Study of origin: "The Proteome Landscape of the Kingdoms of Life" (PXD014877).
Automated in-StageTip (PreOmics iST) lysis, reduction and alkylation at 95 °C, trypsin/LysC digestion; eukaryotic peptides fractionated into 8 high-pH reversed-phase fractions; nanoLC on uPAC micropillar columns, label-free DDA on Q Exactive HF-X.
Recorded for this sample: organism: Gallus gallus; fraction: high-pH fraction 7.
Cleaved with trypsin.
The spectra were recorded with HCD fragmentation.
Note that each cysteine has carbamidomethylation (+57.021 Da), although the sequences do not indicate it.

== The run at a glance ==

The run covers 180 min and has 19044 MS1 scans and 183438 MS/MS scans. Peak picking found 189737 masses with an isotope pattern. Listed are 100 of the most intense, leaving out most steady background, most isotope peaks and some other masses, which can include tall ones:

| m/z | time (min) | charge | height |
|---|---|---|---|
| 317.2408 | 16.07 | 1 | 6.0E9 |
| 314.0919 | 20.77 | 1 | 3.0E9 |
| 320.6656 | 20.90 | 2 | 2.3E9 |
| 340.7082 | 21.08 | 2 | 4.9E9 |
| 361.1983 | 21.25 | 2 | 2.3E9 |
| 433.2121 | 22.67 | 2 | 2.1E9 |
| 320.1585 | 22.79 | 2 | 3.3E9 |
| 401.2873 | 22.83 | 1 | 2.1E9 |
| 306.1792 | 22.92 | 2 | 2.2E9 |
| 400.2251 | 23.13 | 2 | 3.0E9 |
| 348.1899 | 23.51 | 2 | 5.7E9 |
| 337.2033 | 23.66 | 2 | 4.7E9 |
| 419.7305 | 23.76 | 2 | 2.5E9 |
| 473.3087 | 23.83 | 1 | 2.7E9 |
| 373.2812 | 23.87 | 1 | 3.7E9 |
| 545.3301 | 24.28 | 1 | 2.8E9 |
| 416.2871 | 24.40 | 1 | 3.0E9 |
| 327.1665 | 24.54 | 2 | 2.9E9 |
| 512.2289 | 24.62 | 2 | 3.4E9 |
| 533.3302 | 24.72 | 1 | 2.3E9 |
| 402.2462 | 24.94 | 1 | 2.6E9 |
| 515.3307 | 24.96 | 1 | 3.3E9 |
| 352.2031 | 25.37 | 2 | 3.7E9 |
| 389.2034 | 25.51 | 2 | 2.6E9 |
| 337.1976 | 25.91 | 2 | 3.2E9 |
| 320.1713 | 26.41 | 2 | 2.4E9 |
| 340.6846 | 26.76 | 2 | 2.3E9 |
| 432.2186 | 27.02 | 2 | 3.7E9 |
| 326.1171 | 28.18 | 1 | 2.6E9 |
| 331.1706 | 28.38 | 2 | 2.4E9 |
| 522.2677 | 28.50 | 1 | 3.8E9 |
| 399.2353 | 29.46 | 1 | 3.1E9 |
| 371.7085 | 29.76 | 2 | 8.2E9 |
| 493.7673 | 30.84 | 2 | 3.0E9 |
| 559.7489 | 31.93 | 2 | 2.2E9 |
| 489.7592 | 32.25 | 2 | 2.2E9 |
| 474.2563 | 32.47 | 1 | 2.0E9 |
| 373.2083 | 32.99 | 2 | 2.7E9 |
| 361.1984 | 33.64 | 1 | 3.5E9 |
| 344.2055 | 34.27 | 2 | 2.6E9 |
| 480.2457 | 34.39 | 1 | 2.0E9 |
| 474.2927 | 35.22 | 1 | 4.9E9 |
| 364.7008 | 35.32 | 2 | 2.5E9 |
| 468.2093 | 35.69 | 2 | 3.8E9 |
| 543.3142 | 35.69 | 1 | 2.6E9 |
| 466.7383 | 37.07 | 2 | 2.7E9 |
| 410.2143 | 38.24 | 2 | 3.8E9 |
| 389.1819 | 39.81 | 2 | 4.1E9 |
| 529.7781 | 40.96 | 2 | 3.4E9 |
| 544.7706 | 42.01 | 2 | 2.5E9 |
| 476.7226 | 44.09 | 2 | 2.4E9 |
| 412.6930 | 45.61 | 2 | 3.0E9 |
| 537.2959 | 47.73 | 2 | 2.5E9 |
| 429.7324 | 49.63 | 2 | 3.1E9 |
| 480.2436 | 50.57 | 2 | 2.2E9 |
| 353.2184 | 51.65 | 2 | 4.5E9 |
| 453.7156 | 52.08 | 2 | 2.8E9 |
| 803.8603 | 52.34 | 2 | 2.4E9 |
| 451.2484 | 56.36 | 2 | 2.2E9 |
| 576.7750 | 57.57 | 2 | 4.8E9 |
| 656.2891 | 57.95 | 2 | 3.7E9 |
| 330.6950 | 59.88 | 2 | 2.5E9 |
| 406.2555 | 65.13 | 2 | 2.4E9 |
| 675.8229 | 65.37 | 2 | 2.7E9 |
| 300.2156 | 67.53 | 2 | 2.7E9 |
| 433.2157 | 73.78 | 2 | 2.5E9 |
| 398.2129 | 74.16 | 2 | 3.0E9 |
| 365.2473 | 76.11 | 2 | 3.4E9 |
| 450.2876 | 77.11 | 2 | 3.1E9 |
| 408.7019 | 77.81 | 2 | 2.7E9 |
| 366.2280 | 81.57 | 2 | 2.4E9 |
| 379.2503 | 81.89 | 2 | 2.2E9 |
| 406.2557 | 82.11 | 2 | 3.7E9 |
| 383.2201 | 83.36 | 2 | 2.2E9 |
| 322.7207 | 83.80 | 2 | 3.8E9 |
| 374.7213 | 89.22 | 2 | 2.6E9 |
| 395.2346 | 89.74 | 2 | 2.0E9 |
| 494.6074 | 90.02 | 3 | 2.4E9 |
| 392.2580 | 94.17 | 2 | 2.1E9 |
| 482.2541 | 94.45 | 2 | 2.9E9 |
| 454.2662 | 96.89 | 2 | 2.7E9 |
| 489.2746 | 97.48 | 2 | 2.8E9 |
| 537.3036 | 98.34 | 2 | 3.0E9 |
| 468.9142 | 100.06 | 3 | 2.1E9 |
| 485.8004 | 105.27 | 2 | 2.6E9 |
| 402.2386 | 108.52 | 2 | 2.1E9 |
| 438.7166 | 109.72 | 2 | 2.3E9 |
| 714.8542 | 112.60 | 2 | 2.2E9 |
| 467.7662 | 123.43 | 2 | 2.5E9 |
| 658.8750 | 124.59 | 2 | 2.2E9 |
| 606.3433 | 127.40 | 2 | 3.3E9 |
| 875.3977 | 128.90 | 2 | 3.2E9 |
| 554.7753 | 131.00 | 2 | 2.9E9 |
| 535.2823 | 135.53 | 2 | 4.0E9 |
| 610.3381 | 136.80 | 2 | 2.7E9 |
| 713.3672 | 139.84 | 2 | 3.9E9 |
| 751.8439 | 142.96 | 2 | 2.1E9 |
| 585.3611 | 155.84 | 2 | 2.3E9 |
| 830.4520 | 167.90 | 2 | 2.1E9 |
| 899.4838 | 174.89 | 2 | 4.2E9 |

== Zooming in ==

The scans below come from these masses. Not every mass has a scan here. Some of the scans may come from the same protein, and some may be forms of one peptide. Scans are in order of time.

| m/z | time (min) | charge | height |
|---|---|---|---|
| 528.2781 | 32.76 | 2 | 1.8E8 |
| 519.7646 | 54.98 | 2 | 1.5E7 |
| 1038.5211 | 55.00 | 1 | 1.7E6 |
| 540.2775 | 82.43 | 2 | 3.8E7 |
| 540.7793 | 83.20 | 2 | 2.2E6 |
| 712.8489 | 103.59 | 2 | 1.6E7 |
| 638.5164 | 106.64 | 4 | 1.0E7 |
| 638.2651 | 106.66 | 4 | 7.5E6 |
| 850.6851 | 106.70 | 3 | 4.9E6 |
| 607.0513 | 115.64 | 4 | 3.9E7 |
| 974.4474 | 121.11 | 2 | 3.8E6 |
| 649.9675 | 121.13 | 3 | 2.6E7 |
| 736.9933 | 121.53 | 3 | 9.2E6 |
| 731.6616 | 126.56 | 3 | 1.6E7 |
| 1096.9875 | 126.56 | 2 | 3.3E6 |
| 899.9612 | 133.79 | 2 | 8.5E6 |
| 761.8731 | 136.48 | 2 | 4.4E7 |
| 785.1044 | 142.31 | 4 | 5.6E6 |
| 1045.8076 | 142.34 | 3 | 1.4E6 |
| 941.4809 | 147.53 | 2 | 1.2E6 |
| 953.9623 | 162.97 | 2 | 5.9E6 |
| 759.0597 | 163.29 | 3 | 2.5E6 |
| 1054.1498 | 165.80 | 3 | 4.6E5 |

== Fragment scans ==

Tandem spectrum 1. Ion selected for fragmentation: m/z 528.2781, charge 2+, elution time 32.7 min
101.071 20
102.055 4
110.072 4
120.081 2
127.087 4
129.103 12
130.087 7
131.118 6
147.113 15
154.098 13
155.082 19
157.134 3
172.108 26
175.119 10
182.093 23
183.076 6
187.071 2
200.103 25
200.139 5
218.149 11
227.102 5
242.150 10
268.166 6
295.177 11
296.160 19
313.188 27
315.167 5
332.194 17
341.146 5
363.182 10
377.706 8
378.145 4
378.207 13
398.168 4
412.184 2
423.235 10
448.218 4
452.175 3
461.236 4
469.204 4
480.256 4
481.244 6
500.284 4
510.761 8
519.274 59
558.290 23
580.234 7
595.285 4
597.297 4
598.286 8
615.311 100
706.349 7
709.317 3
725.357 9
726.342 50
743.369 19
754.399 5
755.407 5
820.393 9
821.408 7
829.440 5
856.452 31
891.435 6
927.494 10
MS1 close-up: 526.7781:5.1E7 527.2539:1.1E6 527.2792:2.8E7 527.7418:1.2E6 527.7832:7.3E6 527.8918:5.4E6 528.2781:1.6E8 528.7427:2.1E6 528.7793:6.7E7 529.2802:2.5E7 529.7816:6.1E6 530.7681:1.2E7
Peptide matches: {"QALQGPENAK": 0.99}
Protein: Queuine tRNA-ribosyltransferase accessory subunit 2 (QTRT2, Q5ZM96)
Peak labels: a1 (101.071), imm(E) (102.055), GP-CO internal (127.087), y1-H2O (129.103), y1-NH3 (130.087), y1 (147.113), GP internal (155.082), a2 (172.108), b2-H2O (182.093), b2-NH3 (183.076), b2 (200.103), y2-H2O (200.139), y2 (218.149), PE internal (227.102), LQ internal (242.150), b3-H2O (295.177), b3-NH3 (296.160), b3 (313.188), y3-NH3 (315.167), y3 (332.194), PEN internal (341.146), y7-H2O 2+ (363.182), GPEN internal (398.168), QGPE internal (412.184), b4-H2O (423.235), y4 (461.236), b5-H2O (480.256), b5-NH3 (481.244), p-H2O 2+ (519.274), y5 (558.290), y6-H2O (597.297), y6-NH3 (598.286), y6 (615.311), b7-H2O (706.349), y7-H2O (725.357), y7-NH3 (726.342), y7 (743.369), b8-H2O (820.393), y8 (856.452), b9-H2O (891.435), y9 (927.494)

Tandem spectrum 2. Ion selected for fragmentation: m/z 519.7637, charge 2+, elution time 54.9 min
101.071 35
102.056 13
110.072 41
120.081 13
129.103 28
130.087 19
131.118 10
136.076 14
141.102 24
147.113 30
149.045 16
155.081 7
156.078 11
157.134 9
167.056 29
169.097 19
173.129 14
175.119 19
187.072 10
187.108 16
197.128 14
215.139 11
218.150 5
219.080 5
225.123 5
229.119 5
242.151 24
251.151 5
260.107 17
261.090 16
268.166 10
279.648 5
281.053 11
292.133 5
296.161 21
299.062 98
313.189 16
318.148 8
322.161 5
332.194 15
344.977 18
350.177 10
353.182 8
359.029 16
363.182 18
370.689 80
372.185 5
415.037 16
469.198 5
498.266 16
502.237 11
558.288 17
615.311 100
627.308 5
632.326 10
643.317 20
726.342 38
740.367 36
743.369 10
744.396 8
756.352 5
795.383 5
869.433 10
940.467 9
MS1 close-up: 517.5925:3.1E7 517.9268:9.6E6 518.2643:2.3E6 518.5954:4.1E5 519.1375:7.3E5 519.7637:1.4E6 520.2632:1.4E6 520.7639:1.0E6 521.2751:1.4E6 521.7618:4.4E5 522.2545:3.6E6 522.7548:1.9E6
Relative to scan 1, this peptide measures about 17.03 Da lighter. The peaks in common include that scan's y1, y2, y3, y5, y6 and y7. Shifted by that mass: that scan's b3 to 296.161.
Peptide matches: {"(pyro)-QALQGPENAK": 0.99}
Protein: Queuine tRNA-ribosyltransferase accessory subunit 2 (QTRT2, Q5ZM96)
Peak labels: imm(Q) (101.071), imm(E) (102.056), y1-H2O (129.103), y1-NH3 (130.087), y1 (147.113), a2 (155.081), y2 (218.150), a3 (268.166), y5 2+ (279.648), b3 (296.161), ALQ internal (313.189), y3 (332.194), y7-H2O 2+ (363.182), y7 2+ (372.185), y5 (558.288), y6 (615.311), y7-NH3 (726.342), y7 (743.369)

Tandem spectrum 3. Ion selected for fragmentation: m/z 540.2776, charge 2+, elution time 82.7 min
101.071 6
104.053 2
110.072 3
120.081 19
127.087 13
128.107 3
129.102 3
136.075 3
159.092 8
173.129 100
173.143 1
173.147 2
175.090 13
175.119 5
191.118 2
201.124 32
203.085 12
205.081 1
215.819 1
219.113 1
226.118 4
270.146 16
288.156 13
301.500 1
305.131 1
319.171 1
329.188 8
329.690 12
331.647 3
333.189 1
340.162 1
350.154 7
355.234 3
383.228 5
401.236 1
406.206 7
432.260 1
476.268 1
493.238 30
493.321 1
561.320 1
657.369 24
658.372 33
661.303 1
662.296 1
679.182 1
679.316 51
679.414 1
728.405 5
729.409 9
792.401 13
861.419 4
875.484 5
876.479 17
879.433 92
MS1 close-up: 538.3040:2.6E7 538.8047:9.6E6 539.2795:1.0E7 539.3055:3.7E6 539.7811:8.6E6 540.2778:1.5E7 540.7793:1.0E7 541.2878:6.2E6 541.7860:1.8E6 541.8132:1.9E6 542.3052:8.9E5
Peptide matches: {"TVSLWSSSGR": 0.99}
Protein: Queuine tRNA-ribosyltransferase accessory subunit 2 (QTRT2, Q5ZM96)
Peak labels: imm(W) (159.092), a2 (173.129), y1 (175.119), b2 (201.124), b3-H2O (270.146), b3 (288.156), y3 (319.171), y6-NH3 2+ (331.647), y6 2+ (340.162), b4-H2O (383.228), b4 (401.236), y4 (406.206), y5 (493.238), y6-H2O (661.303), y6-NH3 (662.296), y6 (679.316), y7 (792.401), y8-H2O (861.419), y8 (879.433)

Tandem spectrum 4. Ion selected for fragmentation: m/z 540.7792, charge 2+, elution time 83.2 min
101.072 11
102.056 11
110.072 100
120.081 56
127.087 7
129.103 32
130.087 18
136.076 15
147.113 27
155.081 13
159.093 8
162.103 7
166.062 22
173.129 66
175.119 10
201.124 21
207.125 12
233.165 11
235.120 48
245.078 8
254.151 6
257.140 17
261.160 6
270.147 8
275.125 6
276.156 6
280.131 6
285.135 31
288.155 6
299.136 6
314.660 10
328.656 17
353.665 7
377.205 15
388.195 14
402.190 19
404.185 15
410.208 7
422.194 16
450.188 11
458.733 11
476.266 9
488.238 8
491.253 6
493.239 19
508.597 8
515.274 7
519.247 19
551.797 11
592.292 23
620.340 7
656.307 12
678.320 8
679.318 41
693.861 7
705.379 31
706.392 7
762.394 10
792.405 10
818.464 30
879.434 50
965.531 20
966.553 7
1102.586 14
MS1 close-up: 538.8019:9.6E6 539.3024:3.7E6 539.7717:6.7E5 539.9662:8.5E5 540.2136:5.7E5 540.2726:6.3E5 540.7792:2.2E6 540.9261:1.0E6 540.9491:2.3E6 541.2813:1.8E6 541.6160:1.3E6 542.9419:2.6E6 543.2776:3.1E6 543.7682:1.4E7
Peptide matches: {"TVSLWSSSGR with an M+1 precursor": 0.99}
Protein: Queuine tRNA-ribosyltransferase accessory subunit 2 (QTRT2, Q5ZM96)
Peak labels: imm(W) (159.093), a2 (173.129), y1 (175.119), b2 (201.124), b3-H2O (270.147), b3 (288.155), y4-H2O (388.195), y5 (493.239), y6 (679.318), y7 (792.405), y8 (879.434)

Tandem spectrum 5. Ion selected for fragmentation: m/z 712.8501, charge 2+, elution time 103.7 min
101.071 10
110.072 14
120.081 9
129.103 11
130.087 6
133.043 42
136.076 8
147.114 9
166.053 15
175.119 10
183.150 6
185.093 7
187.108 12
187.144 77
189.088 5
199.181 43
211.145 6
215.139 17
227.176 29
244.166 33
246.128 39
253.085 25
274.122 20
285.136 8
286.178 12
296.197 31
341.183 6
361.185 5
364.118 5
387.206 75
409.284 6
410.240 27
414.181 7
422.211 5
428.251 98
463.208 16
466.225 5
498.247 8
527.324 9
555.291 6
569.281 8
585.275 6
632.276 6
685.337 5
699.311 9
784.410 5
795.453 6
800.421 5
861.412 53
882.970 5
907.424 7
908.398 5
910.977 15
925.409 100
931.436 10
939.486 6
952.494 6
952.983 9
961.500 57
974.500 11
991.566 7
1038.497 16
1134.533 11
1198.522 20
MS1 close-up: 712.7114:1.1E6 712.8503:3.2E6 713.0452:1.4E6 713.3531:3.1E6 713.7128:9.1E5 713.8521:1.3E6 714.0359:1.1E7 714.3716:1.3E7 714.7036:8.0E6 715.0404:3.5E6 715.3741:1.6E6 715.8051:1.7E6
Peptide matches: {"LLCLPENYQM(ox)K": 0.99}
Protein: N-alpha-acetyltransferase 10 (NAA10, P41227, Homo sapiens) (or a close relative)
Peak labels: imm(Q) (101.071), y1-H2O (129.103), y1-NH3 (130.087), imm(C(cam)) (133.043), imm(Y) (136.076), y1 (147.114), a2 (199.181), b2 (227.176), b3 (387.206), y3 (422.211), y7 2+ (463.208), y4 (585.275), y5 (699.311), y7-CH4SO (861.412), y7-NH3 (908.398), y7 (925.409), y8-CH4SO (974.500), y8 (1038.497), y9-CH4SO (1134.533), y9 (1198.522)

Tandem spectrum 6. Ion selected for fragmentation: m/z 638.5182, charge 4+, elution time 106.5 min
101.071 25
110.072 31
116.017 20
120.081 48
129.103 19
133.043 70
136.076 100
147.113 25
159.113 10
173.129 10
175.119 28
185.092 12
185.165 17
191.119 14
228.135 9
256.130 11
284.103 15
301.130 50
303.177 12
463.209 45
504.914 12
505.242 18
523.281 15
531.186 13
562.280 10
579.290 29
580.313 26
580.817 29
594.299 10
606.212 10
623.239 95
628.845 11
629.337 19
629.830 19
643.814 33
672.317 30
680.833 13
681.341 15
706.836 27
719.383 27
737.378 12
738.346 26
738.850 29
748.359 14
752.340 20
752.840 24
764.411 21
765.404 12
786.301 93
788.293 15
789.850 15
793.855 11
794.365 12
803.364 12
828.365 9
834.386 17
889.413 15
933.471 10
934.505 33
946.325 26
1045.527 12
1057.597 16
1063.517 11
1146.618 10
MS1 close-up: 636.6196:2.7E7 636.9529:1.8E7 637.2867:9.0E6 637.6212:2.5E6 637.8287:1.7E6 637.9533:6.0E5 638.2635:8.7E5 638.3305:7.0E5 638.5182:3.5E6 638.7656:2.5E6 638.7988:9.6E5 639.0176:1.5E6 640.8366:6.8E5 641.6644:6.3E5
Peptide matches: {"YHDDFRPLLEGCTCYCCQR with an M+1 precursor": 0.99}
Protein: Queuine tRNA-ribosyltransferase accessory subunit 2 (QTRT2, Q5ZM96)
Peak labels: imm(Q) (101.071), imm(H) (110.072), imm(F) (120.081), imm(C(cam)) (133.043), imm(Y) (136.076), y1 (175.119), b2 (301.130), y2 (303.177), y3 (463.209), b4 (531.186), b9 2+ (579.290), y4-NH3 (606.212), y4 (623.239), b10 2+ (643.814), b11 2+ (672.317), b12 2+ (752.340), b12 2+ iso1 (752.840), y5 (786.301), b13-H2O 2+ (793.855), y6 (946.325)

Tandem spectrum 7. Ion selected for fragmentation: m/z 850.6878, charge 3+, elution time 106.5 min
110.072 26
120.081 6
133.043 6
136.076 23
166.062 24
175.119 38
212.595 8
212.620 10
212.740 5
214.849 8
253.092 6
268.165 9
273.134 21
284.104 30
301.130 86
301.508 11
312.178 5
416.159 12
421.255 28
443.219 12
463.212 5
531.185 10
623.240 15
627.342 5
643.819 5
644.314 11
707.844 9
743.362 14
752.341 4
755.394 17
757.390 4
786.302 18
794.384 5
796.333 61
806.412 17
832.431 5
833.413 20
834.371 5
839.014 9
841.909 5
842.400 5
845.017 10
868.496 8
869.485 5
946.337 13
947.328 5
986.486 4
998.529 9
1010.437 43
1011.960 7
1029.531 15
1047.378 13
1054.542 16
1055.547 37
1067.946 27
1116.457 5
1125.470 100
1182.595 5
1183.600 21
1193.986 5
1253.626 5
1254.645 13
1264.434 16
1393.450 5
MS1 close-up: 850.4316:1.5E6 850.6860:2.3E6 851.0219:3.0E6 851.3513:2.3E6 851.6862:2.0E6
Peptide matches: {"YHDDFRPLLEGCTCYCCQR": 0.99}
Protein: Queuine tRNA-ribosyltransferase accessory subunit 2 (QTRT2, Q5ZM96)
Peak labels: imm(H) (110.072), imm(F) (120.081), imm(C(cam)) (133.043), imm(Y) (136.076), y1 (175.119), HD internal (253.092), a2 (273.134), b2 (301.130), b3 (416.159), y3 (463.212), b4 (531.185), y4 (623.240), b10 2+ (643.819), b12 2+ (752.341), y5 (786.302), y18 3+ (796.333), p-NH3 3+ (845.017), y6 (946.337), y15 2+ (1010.437), y7 (1047.378), y16 2+ (1067.946), y17-H2O 2+ (1116.457), y17 2+ (1125.470), y18 2+ (1193.986), y9 (1264.434)
Likely co-fragmented peptide: ITACAQGELGAALMHR (2+), giving y2 (312.178), y3 (443.219), y5 (627.342), y7 (755.394), y10 (1054.542)

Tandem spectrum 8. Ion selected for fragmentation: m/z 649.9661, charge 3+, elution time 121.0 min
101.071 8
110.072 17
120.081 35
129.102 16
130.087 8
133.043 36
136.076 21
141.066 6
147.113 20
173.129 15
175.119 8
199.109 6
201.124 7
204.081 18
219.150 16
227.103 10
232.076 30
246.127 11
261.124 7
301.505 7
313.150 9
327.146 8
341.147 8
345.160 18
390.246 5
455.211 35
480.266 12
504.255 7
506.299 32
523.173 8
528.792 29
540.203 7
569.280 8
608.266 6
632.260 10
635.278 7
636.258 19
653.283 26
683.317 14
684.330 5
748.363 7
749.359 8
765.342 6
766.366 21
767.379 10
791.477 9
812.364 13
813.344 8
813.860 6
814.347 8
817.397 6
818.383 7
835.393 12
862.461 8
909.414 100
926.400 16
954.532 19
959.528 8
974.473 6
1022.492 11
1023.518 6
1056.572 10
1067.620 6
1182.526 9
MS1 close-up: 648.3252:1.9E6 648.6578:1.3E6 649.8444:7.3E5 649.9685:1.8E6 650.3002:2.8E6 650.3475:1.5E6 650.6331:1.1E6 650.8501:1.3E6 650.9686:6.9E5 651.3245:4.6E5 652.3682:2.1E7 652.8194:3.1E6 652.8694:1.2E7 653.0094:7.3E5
Peptide matches: {"QHCNLLCLPENYQMK": 0.99}
Protein: N-alpha-acetyltransferase 10 (NAA10, P41227, Homo sapiens) (or a close relative)
Peak labels: a1 (101.071), imm(H) (110.072), y1-H2O (129.102), y1-NH3 (130.087), imm(C(cam)) (133.043), imm(Y) (136.076), y1 (147.113), PE-CO internal (199.109), PE internal (227.103), y2-NH3 (261.124), b5 2+ (327.146), PEN internal (341.147), y7 2+ (455.211), b4-NH3 (523.173), b4 (540.203), y4 (569.280), b5-H2O (635.278), b5-NH3 (636.258), b5 (653.283), y5 (683.317), b6-H2O (748.363), b6 (766.366), y6 (812.364), y7 (909.414), b7 (926.400), y8 (1022.492), y9 (1182.526)

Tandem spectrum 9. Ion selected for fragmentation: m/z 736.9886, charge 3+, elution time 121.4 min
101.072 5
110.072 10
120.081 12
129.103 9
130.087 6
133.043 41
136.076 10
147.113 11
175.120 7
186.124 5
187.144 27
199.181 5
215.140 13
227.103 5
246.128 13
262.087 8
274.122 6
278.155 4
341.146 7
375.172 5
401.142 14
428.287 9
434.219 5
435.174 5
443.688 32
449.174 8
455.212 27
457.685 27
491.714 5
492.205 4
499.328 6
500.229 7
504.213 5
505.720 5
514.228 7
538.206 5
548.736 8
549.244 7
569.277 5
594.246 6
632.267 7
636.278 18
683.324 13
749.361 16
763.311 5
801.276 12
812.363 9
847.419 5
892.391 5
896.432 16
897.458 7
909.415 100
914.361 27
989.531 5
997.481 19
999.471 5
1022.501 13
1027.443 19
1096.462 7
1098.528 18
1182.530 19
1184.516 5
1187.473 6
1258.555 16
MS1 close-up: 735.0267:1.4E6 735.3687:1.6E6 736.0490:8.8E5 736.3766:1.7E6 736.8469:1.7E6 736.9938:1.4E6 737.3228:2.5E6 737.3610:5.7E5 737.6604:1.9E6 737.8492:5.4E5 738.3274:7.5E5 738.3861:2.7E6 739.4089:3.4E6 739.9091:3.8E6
Compared with scan 8, the neutral mass is about 261.07 Da heavier. Shared peaks include that scan's y1, y4, y5, y6, y7, y7 2+, y8 and y9. Moved by the same mass, divided by the ion's charge: scan 8's b4 to 801.276 (b6 here), b5 to 914.361 (b7 here), b5 2+ to 457.685 (b7 2+ here), b6 to 1027.443 (b8 here), b7 to 1187.473 (b9 here).
Peptide matches: {"NM(ox)QHCNLLCLPENYQMK": 0.90}
Protein: N-alpha-acetyltransferase 10 (NAA10, P41227, Homo sapiens) (or a close relative)
Peak labels: imm(Q) (101.072), imm(H) (110.072), y1-H2O (129.103), y1-NH3 (130.087), imm(C(cam)) (133.043), imm(Y) (136.076), y1 (147.113), PE internal (227.103), LC-CO internal (246.128), b2 (262.087), LC internal (274.122), y2 (278.155), PEN internal (341.146), b6 2+ (401.142), b7-NH3 2+ (449.174), y7 2+ (455.212), b7 2+ (457.685), PENY internal (504.213), b8-NH3 2+ (505.720), b8 2+ (514.228), y4 (569.277), b9 2+ (594.246), PENYQ internal (632.267), y5 (683.324), PENYQM internal (763.311), b6 (801.276), y6 (812.363), y7-NH3 (892.391), y7 (909.415), b7 (914.361), y8 (1022.501), b8 (1027.443), y9 (1182.530), b9 (1187.473)

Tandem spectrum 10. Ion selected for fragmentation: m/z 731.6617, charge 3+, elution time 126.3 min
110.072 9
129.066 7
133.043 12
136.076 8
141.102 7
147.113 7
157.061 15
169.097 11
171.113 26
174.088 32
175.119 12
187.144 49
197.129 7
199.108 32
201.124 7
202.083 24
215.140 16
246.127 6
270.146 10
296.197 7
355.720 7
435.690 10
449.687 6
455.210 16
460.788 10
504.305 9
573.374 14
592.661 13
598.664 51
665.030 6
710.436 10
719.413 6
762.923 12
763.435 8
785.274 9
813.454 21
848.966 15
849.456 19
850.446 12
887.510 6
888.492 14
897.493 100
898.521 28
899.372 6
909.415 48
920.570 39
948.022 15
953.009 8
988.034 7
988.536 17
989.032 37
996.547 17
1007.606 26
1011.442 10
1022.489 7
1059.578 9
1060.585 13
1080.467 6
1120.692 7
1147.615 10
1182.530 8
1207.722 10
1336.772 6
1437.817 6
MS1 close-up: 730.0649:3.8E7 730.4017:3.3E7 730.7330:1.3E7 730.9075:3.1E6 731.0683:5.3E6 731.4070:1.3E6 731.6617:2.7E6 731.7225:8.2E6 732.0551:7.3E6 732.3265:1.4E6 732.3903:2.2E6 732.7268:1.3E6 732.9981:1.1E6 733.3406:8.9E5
Compared with scan 9, this peptide measures about 15.98 Da lighter. Recurring here: that scan's y1, y7, y7 2+, y8 and y9. Shifted by that mass, divided by the ion's charge: scan 9's b7 2+ to 449.687, b8 to 1011.442.
Peptide matches: {"NMQHCNLLCLPENYQMK": 0.90}
Protein: N-alpha-acetyltransferase 10 (NAA10, P41227, Homo sapiens) (or a close relative)
Peak labels: imm(H) (110.072), imm(C(cam)) (133.043), imm(Y) (136.076), y1 (147.113), b7 2+ (449.687), y7 2+ (455.210), b6 (785.274), y7 (909.415), b8 (1011.442), y8 (1022.489), y9 (1182.530)

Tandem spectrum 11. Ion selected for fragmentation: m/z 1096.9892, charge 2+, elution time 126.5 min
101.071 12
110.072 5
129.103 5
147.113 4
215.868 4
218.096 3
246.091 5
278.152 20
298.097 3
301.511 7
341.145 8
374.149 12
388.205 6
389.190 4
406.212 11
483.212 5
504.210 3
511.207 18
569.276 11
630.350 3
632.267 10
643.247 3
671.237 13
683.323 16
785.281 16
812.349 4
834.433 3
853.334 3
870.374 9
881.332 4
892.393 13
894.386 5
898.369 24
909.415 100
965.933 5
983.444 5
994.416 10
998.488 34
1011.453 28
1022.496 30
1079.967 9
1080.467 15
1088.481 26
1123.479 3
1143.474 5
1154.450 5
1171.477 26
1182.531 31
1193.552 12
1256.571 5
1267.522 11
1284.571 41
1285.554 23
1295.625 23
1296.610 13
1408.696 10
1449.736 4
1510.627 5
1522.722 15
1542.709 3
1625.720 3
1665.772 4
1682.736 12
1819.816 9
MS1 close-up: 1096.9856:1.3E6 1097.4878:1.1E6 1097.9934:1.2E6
Same neutral mass as scan 10, at another charge and at about the same time. The peaks in common include that scan's b6, b8, y1, y7, y8 and y9.
Peptide matches: {"NMQHCNLLCLPENYQMK": 0.99}
Protein: N-alpha-acetyltransferase 10 (NAA10, P41227, Homo sapiens) (or a close relative)
Peak labels: imm(Q) (101.071), imm(H) (110.072), y1-H2O (129.103), y1 (147.113), a2 (218.096), b2 (246.091), y2 (278.152), HC internal (298.097), PEN internal (341.145), b3 (374.149), y3-NH3 (389.190), y3 (406.212), a4 (483.212), PENY internal (504.210), b4 (511.207), y4 (569.276), PENYQ internal (632.267), a5 (643.247), b5 (671.237), y5 (683.323), b6 (785.281), y6 (812.349), a7 (870.374), b7-NH3 (881.332), y7-NH3 (892.393), b14 2+ (894.386), b7 (898.369), y7 (909.415), y15-NH3 2+ (965.933), b8-NH3 (994.416), b8 (1011.453), y8 (1022.496), p-NH3 2+ (1088.481), b9-NH3 (1154.450), b9 (1171.477), y9 (1182.531), a10 (1256.571), b10-NH3 (1267.522), b10 (1284.571), y10 (1295.625), y11 (1408.696), y12 (1522.722), y14 (1819.816)

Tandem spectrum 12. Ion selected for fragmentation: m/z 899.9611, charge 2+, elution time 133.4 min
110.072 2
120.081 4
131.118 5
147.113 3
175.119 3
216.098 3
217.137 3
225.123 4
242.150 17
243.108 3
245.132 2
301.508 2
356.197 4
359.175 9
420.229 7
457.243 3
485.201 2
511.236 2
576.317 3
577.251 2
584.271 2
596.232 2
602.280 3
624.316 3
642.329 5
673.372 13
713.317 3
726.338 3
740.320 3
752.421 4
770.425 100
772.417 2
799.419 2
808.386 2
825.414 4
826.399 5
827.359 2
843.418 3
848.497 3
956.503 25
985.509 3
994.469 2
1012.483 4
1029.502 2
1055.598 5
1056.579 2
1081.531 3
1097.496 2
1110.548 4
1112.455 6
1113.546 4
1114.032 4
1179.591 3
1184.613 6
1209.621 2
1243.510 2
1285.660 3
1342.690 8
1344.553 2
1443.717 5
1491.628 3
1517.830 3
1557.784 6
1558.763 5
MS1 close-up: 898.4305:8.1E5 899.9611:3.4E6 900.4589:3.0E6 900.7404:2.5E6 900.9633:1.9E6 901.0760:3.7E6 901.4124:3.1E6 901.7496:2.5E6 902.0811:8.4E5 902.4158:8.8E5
Peptide matches: {"IQNTGTEVWPPGVCLK": 0.99}
Protein: Protein ILRUN (ILRUN, Q5F3N9)
Peak labels: y1 (147.113), NT internal (216.098), b2-NH3 (225.123), b2 (242.150), QN internal (243.108), b3 (356.197), y3 (420.229), b4 (457.243), PPGVC internal (511.236), y5 (576.317), PPGVCL internal (624.316), y6 (673.372), b7-H2O (726.338), y7 (770.425), b8-H2O (825.414), b8-NH3 (826.399), b8 (843.418), y8 (956.503), b9-NH3 (1012.483), b9 (1029.502), y10 (1184.613), y11 (1285.660), y12 (1342.690), y13 (1443.717), y14 (1557.784)
Likely co-fragmented peptide: AHSLVLTDSEGVFTMGNNSYGQCGR (3+), giving y1 (175.119), y5 (577.251), y6 (740.320), b11 (1110.548), y10 (1112.455), b12 (1209.621), y12 (1344.553)

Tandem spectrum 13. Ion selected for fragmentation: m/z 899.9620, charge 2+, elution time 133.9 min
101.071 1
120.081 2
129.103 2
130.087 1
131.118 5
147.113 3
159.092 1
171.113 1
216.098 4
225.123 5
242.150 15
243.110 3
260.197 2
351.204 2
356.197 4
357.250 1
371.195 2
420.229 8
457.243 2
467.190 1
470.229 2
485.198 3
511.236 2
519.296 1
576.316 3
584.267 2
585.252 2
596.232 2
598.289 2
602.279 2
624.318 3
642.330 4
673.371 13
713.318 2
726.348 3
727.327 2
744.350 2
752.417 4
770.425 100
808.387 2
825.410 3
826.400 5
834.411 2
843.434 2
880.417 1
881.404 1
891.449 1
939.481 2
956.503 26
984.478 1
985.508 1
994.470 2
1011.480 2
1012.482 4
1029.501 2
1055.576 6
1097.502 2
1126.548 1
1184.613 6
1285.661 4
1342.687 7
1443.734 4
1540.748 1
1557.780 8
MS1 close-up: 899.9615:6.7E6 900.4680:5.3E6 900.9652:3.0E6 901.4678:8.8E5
Same precursor as scan 12. Recurring here: that scan's y6, y7, y8, y10, y11, y12, y13 and y14.
Peptide matches: {"IQNTGTEVWPPGVCLK": 0.99}
Protein: Protein ILRUN (ILRUN, Q5F3N9)
Peak labels: imm(Q) (101.071), y1-H2O (129.103), y1-NH3 (130.087), y1 (147.113), imm(W) (159.092), NT internal (216.098), b2-NH3 (225.123), b2 (242.150), QN internal (243.110), y2 (260.197), PPGV internal (351.204), b3 (356.197), y3 (420.229), b4 (457.243), PPGVC internal (511.236), y4 (519.296), y5 (576.316), b6-NH3 (598.289), PPGVCL internal (624.318), y6 (673.371), b7-H2O (726.348), b7-NH3 (727.327), b7 (744.350), y7 (770.425), b8-H2O (825.410), b8-NH3 (826.400), y15-H2O 2+ (834.411), p-NH3 2+ (891.449), y8-NH3 (939.481), y8 (956.503), b9-NH3 (1012.482), b9 (1029.501), y9 (1055.576), b10 (1126.548), y10 (1184.613), y11 (1285.661), y12 (1342.687), y13 (1443.734), y14-NH3 (1540.748), y14 (1557.780)

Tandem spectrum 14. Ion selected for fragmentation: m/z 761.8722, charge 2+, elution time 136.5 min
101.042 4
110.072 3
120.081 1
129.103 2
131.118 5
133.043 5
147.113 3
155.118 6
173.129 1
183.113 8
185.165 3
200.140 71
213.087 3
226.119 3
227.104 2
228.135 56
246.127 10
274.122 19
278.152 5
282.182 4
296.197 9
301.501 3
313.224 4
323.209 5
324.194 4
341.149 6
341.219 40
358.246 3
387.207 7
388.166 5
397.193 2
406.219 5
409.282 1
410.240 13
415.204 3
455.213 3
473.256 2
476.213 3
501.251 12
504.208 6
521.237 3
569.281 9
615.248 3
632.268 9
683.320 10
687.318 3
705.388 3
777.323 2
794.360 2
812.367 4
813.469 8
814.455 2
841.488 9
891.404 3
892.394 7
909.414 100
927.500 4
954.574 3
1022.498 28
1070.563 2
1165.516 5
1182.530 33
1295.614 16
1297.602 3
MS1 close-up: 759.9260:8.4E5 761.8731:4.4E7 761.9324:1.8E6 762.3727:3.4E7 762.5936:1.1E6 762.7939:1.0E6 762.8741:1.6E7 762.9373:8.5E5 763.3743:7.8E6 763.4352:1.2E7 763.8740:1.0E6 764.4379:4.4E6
Compared with scan 8, this peptide measures about 425.15 Da lighter. The peaks in common include that scan's y1, y4, y5, y6, y7, y7 2+, y8 and y9. Shifted by that mass: that scan's b5 to 228.135 (b2 here), b6 to 341.219 (b3 here), b7 to 501.251 (b4 here).
Peptide matches: {"NLLCLPENYQMK": 0.99}
Protein: N-alpha-acetyltransferase 10 (NAA10, P41227, Homo sapiens) (or a close relative)
Peak labels: y1-H2O (129.103), imm(C(cam)) (133.043), y1 (147.113), a2 (200.140), PE internal (227.104), b2 (228.135), LC-CO internal (246.127), LC internal (274.122), y2 (278.152), a3 (313.224), b3-H2O (323.209), b3-NH3 (324.194), PEN internal (341.149), b3 (341.219), LLC internal (387.207), y7 2+ (455.213), a4 (473.256), b4 (501.251), PENY internal (504.208), y4 (569.281), PENYQ internal (632.268), y5 (683.320), y6-H2O (794.360), y6 (812.367), y7-H2O (891.404), y7-NH3 (892.394), y7 (909.414), y8 (1022.498), y9 (1182.530), y10 (1295.614)

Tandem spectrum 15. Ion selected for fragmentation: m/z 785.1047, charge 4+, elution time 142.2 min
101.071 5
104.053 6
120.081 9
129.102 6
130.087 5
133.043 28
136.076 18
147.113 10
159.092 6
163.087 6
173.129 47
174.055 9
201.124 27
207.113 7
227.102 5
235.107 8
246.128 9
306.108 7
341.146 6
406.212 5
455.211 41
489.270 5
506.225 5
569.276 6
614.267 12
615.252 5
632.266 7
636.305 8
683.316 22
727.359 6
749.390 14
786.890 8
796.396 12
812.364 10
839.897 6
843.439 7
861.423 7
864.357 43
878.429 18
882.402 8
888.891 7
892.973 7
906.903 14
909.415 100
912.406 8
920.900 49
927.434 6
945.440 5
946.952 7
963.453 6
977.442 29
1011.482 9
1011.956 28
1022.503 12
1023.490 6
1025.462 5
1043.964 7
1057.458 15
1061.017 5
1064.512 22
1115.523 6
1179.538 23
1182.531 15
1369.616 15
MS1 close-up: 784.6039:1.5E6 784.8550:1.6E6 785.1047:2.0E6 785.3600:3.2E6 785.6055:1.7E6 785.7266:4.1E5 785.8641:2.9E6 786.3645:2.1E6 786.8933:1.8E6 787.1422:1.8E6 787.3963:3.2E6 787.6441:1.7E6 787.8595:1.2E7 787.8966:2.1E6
Peptide matches: {"NARPEDLMNM(ox)QHCNLLCLPENYQMK with an M+2 precursor": 0.95}
Protein: N-alpha-acetyltransferase 10 (NAA10, P41227, Homo sapiens) (or a close relative)
Peak labels: imm(Q) (101.071), imm(M) (104.053), y1-H2O (129.102), y1-NH3 (130.087), imm(C(cam)) (133.043), imm(Y) (136.076), y1 (147.113), b3-NH3 2+ (163.087), PE internal (227.102), PEN internal (341.146), y3 (406.212), y7 2+ (455.211), y4 (569.276), b15 3+ (614.267), PENYQ internal (632.266), b6 (683.316), b7 (796.396), y6 (812.364), b14 2+ (864.357), y7 (909.415), b15 2+ (920.900), b8 (927.434), b16 2+ (977.442), y8 (1022.503), b17 2+ (1057.458), y9 (1182.531)

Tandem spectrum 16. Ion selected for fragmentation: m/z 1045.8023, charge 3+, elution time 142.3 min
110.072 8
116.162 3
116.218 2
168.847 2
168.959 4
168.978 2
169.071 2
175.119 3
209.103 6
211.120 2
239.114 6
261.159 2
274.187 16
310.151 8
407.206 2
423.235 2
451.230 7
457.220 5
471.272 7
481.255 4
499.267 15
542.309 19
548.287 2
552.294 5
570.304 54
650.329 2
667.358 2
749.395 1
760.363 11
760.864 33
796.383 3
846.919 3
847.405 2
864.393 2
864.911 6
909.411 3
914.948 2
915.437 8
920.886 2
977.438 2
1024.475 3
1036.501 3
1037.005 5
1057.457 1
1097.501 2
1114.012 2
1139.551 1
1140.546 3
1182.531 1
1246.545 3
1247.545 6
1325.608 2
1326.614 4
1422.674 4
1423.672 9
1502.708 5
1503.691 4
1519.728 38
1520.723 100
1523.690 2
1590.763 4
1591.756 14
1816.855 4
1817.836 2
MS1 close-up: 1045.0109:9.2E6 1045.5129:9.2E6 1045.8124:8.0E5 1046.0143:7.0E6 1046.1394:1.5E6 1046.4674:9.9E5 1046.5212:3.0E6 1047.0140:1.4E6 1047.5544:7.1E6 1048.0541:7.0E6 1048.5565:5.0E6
Peptide matches: {"NARPEDLMNM(ox)QHCNLLCLPENYQMK": 0.30, "NARPEDLM(ox)NMQHCNLLCLPENYQMK": 0.25}
Same sequence; the site is what is uncertain.
Protein: N-alpha-acetyltransferase 10 (NAA10, P41227, Homo sapiens) (or a close relative), if the peptide is right
Peak labels, taking the likeliest candidate: imm(H) (110.072), b4-H2O 2+ (211.120), b7 (796.383), y7 (909.411), b15 2+ (920.886), b16 2+ (977.438), b17 2+ (1057.457), b18 2+ (1114.012), y9 (1182.531)

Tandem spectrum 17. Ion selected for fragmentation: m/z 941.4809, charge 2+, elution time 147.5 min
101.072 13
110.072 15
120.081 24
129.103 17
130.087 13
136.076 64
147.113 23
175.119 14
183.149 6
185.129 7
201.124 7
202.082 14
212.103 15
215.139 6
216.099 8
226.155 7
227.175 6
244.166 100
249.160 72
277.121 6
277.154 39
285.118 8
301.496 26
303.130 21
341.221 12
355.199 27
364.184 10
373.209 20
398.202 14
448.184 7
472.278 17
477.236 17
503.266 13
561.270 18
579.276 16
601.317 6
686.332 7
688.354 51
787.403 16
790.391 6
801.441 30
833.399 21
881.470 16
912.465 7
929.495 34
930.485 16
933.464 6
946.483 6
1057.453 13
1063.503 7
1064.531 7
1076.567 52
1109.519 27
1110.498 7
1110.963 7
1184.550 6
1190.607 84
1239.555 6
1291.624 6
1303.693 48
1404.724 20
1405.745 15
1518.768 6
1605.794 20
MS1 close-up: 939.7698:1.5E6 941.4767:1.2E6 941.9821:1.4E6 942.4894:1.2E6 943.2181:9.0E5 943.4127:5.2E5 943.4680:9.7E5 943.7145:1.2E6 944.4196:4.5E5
Peptide matches: {"LYSNTLNFQISEVEPK": 0.99}
Protein: N-alpha-acetyltransferase 10 (NAA10, P41227, Homo sapiens) (or a close relative)
Peak labels: imm(Q) (101.072), imm(F) (120.081), y1-H2O (129.103), y1-NH3 (130.087), imm(Y) (136.076), y1 (147.113), IS internal (201.124), SN internal (202.082), TL internal (215.139), NT internal (216.099), y2-H2O (226.155), y2 (244.166), a2 (249.160), b2 (277.154), SNT-H2O internal (285.118), SNT internal (303.130), y3-H2O (355.199), b3 (364.184), y3 (373.209), y4 (472.278), b5-H2O (561.270), b5 (579.276), y5 (601.317), y6 (688.354), y7 (801.441), y8-NH3 (912.465), y8 (929.495), b9-H2O (1063.503), y9 (1076.567), y10 (1190.607), y11 (1303.693), y12 (1404.724), y13 (1518.768), y14 (1605.794)

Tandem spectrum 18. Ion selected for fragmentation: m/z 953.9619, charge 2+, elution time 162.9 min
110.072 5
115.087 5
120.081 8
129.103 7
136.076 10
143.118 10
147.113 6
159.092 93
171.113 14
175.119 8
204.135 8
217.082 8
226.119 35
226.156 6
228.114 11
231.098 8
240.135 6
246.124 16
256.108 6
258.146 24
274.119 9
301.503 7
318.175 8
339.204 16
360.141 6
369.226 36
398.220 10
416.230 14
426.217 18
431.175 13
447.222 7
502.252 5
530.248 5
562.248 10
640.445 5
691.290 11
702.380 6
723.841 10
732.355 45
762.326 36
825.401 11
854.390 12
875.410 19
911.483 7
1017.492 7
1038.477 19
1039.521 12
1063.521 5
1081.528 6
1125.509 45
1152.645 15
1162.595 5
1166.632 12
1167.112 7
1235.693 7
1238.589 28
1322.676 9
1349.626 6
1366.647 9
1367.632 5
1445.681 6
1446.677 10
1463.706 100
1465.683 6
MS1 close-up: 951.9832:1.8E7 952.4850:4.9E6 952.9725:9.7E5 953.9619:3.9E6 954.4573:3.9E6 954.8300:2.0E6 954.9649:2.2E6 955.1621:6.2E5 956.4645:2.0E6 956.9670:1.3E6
Peptide matches: {"GLSWPQLSYIAEDENGK": 0.99}
Protein: N-alpha-acetyltransferase 10 (NAA10, P41227, Homo sapiens)
Peak labels: y1-H2O (129.103), imm(Y) (136.076), a2 (143.118), y1 (147.113), imm(W) (159.092), b2 (171.113), y2 (204.135), PQ internal (226.119), b3-H2O (240.135), SW-CO internal (246.124), SW-H2O internal (256.108), b3 (258.146), SW internal (274.119), y3 (318.175), PQL internal (339.204), b4-H2O (426.217), y4 (447.222), y5 (562.248), y6 (691.290), PQLSYI internal (702.380), y13-NH3 2+ (723.841), y13 2+ (732.355), y7 (762.326), y14 2+ (825.401), y8 (875.410), y9 (1038.477), y10 (1125.509), y11 (1238.589), y12-NH3 (1349.626), y12 (1366.647), y13-H2O (1445.681), y13-NH3 (1446.677), y13 (1463.706)

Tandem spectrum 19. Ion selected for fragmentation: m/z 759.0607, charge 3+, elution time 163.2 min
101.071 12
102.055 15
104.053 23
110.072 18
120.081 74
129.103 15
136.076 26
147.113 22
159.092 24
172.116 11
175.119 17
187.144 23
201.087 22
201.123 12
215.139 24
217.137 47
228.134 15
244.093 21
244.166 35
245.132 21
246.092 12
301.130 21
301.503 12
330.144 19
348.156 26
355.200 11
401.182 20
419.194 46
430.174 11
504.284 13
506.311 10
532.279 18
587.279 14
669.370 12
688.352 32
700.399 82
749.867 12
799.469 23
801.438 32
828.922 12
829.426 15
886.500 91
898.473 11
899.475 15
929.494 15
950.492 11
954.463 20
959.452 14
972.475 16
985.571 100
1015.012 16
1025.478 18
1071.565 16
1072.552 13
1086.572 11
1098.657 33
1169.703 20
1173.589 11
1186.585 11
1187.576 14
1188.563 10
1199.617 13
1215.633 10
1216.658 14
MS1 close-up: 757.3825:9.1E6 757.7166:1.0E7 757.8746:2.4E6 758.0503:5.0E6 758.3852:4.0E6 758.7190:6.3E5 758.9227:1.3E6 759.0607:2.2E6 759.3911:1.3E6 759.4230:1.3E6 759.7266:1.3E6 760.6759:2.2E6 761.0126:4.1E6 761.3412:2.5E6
Against scan 17, this peptide measures about 393.21 Da heavier. Recurring here: scan 17's y1, y2, y6, y7 and y8. Moved by the same mass: scan 17's b5 to 972.475 (b9 here).
Peptide matches: {"AALHLYSN(deam)TLNFQISEVEPK": 0.85}
Protein: N-alpha-acetyltransferase 10 (NAA10, P41227, Homo sapiens)
Peak labels: imm(Q) (101.071), imm(E) (102.055), imm(H) (110.072), imm(F) (120.081), y1-H2O (129.103), imm(Y) (136.076), y1 (147.113), y2 (244.166), y3-H2O (355.200), b5 (506.311), b6 (669.370), y6 (688.352), y7 (801.438), b15-H2O 2+ (828.922), b15-NH3 2+ (829.426), y8 (929.494), b9-H2O (954.463), b9 (972.475), y10-NH3 (1173.589), b11 (1199.617)

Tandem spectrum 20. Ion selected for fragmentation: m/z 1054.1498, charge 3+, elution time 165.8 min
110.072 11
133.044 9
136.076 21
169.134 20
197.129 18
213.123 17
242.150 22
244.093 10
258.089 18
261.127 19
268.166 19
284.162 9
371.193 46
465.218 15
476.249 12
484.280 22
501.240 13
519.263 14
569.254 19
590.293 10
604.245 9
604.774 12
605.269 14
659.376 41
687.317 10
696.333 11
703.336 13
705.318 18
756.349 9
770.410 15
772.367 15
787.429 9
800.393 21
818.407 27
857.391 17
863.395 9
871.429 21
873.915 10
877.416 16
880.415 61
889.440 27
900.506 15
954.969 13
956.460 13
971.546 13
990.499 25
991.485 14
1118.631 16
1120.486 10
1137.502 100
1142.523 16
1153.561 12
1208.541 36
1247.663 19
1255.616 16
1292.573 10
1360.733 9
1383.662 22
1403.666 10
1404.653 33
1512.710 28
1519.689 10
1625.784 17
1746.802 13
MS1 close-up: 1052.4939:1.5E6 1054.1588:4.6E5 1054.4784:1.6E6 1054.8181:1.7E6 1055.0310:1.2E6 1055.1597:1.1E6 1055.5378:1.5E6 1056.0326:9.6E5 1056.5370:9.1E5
Peptide matches: {"FIGM(ox)PDTVLYCSLQDPVAPCPSGYNTNK": 0.90}
Protein: Queuine tRNA-ribosyltransferase accessory subunit 2 (QTRT2, Q5ZM96)
Peak labels: imm(C(cam)) (133.044), imm(Y) (136.076), PVA internal (268.166), b4 (465.218), y4 (476.249), y10 2+ (569.254), y11 2+ (604.774), y6 (696.333), y8-NH3 (863.395), b8 (877.416), y8 (880.415), b9 (990.499), y10-NH3 (1120.486), y10 (1137.502), y20 2+ (1142.523), b10 (1153.561), y11 (1208.541), y13 (1404.653), y14 (1519.689)

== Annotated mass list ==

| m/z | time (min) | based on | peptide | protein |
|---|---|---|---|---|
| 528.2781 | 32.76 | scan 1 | QALQGPENAK | QTRT2 |
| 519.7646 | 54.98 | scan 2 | (pyro)-QALQGPENAK | QTRT2 |
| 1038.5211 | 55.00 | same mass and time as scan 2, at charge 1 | (pyro)-QALQGPENAK | QTRT2 |
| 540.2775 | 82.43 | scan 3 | TVSLWSSSGR | QTRT2 |
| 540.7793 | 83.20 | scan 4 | TVSLWSSSGR with an M+1 precursor | QTRT2 |
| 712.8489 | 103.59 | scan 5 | LLCLPENYQM(ox)K | NAA10 (or a close relative) |
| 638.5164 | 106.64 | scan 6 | YHDDFRPLLEGCTCYCCQR with an M+1 precursor | QTRT2 |
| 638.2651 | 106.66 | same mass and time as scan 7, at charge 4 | YHDDFRPLLEGCTCYCCQR | QTRT2 |
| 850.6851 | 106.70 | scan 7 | YHDDFRPLLEGCTCYCCQR | QTRT2 |
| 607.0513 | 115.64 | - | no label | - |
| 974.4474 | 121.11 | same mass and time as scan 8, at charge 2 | QHCNLLCLPENYQMK | NAA10 (or a close relative) |
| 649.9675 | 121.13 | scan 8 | QHCNLLCLPENYQMK | NAA10 (or a close relative) |
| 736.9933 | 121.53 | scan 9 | NM(ox)QHCNLLCLPENYQMK | NAA10 (or a close relative) |
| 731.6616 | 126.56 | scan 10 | NMQHCNLLCLPENYQMK | NAA10 (or a close relative) |
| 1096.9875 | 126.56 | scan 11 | NMQHCNLLCLPENYQMK | NAA10 (or a close relative) |
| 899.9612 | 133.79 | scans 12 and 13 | IQNTGTEVWPPGVCLK | ILRUN |
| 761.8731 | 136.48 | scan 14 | NLLCLPENYQMK | NAA10 (or a close relative) |
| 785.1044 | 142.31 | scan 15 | NARPEDLMNM(ox)QHCNLLCLPENYQMK with an M+2 precursor | NAA10 (or a close relative) |
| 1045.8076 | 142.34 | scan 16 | NARPEDLMNM(ox)QHCNLLCLPENYQMK (only a guess) | NAA10 (or a close relative), if the peptide is right |
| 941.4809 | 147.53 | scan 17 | LYSNTLNFQISEVEPK | NAA10 (or a close relative) |
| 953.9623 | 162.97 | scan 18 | GLSWPQLSYIAEDENGK | NAA10 |
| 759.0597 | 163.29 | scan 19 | AALHLYSN(deam)TLNFQISEVEPK | NAA10 |
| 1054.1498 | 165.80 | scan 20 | FIGM(ox)PDTVLYCSLQDPVAPCPSGYNTNK | QTRT2 |

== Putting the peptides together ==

- Scans 1, 2, 3, 4, 6, 7 and 20: 4 peptides of Queuine tRNA-ribosyltransferase accessory subunit 2 (QTRT2, Q5ZM96). These scans cover residues 83-120, 340-358 and 413-422 of its 425 residues.
- Scans 5, 8, 9, 10, 11, 14, 15, 17, 18 and 19: 8 peptides of N-alpha-acetyltransferase 10 (NAA10, P41227, Homo sapiens). These scans cover residues 5-29, 35-51 and 117-136 of its 235 residues. 6 of the peptides could also come from a close relative. Scan 16 may belong here too.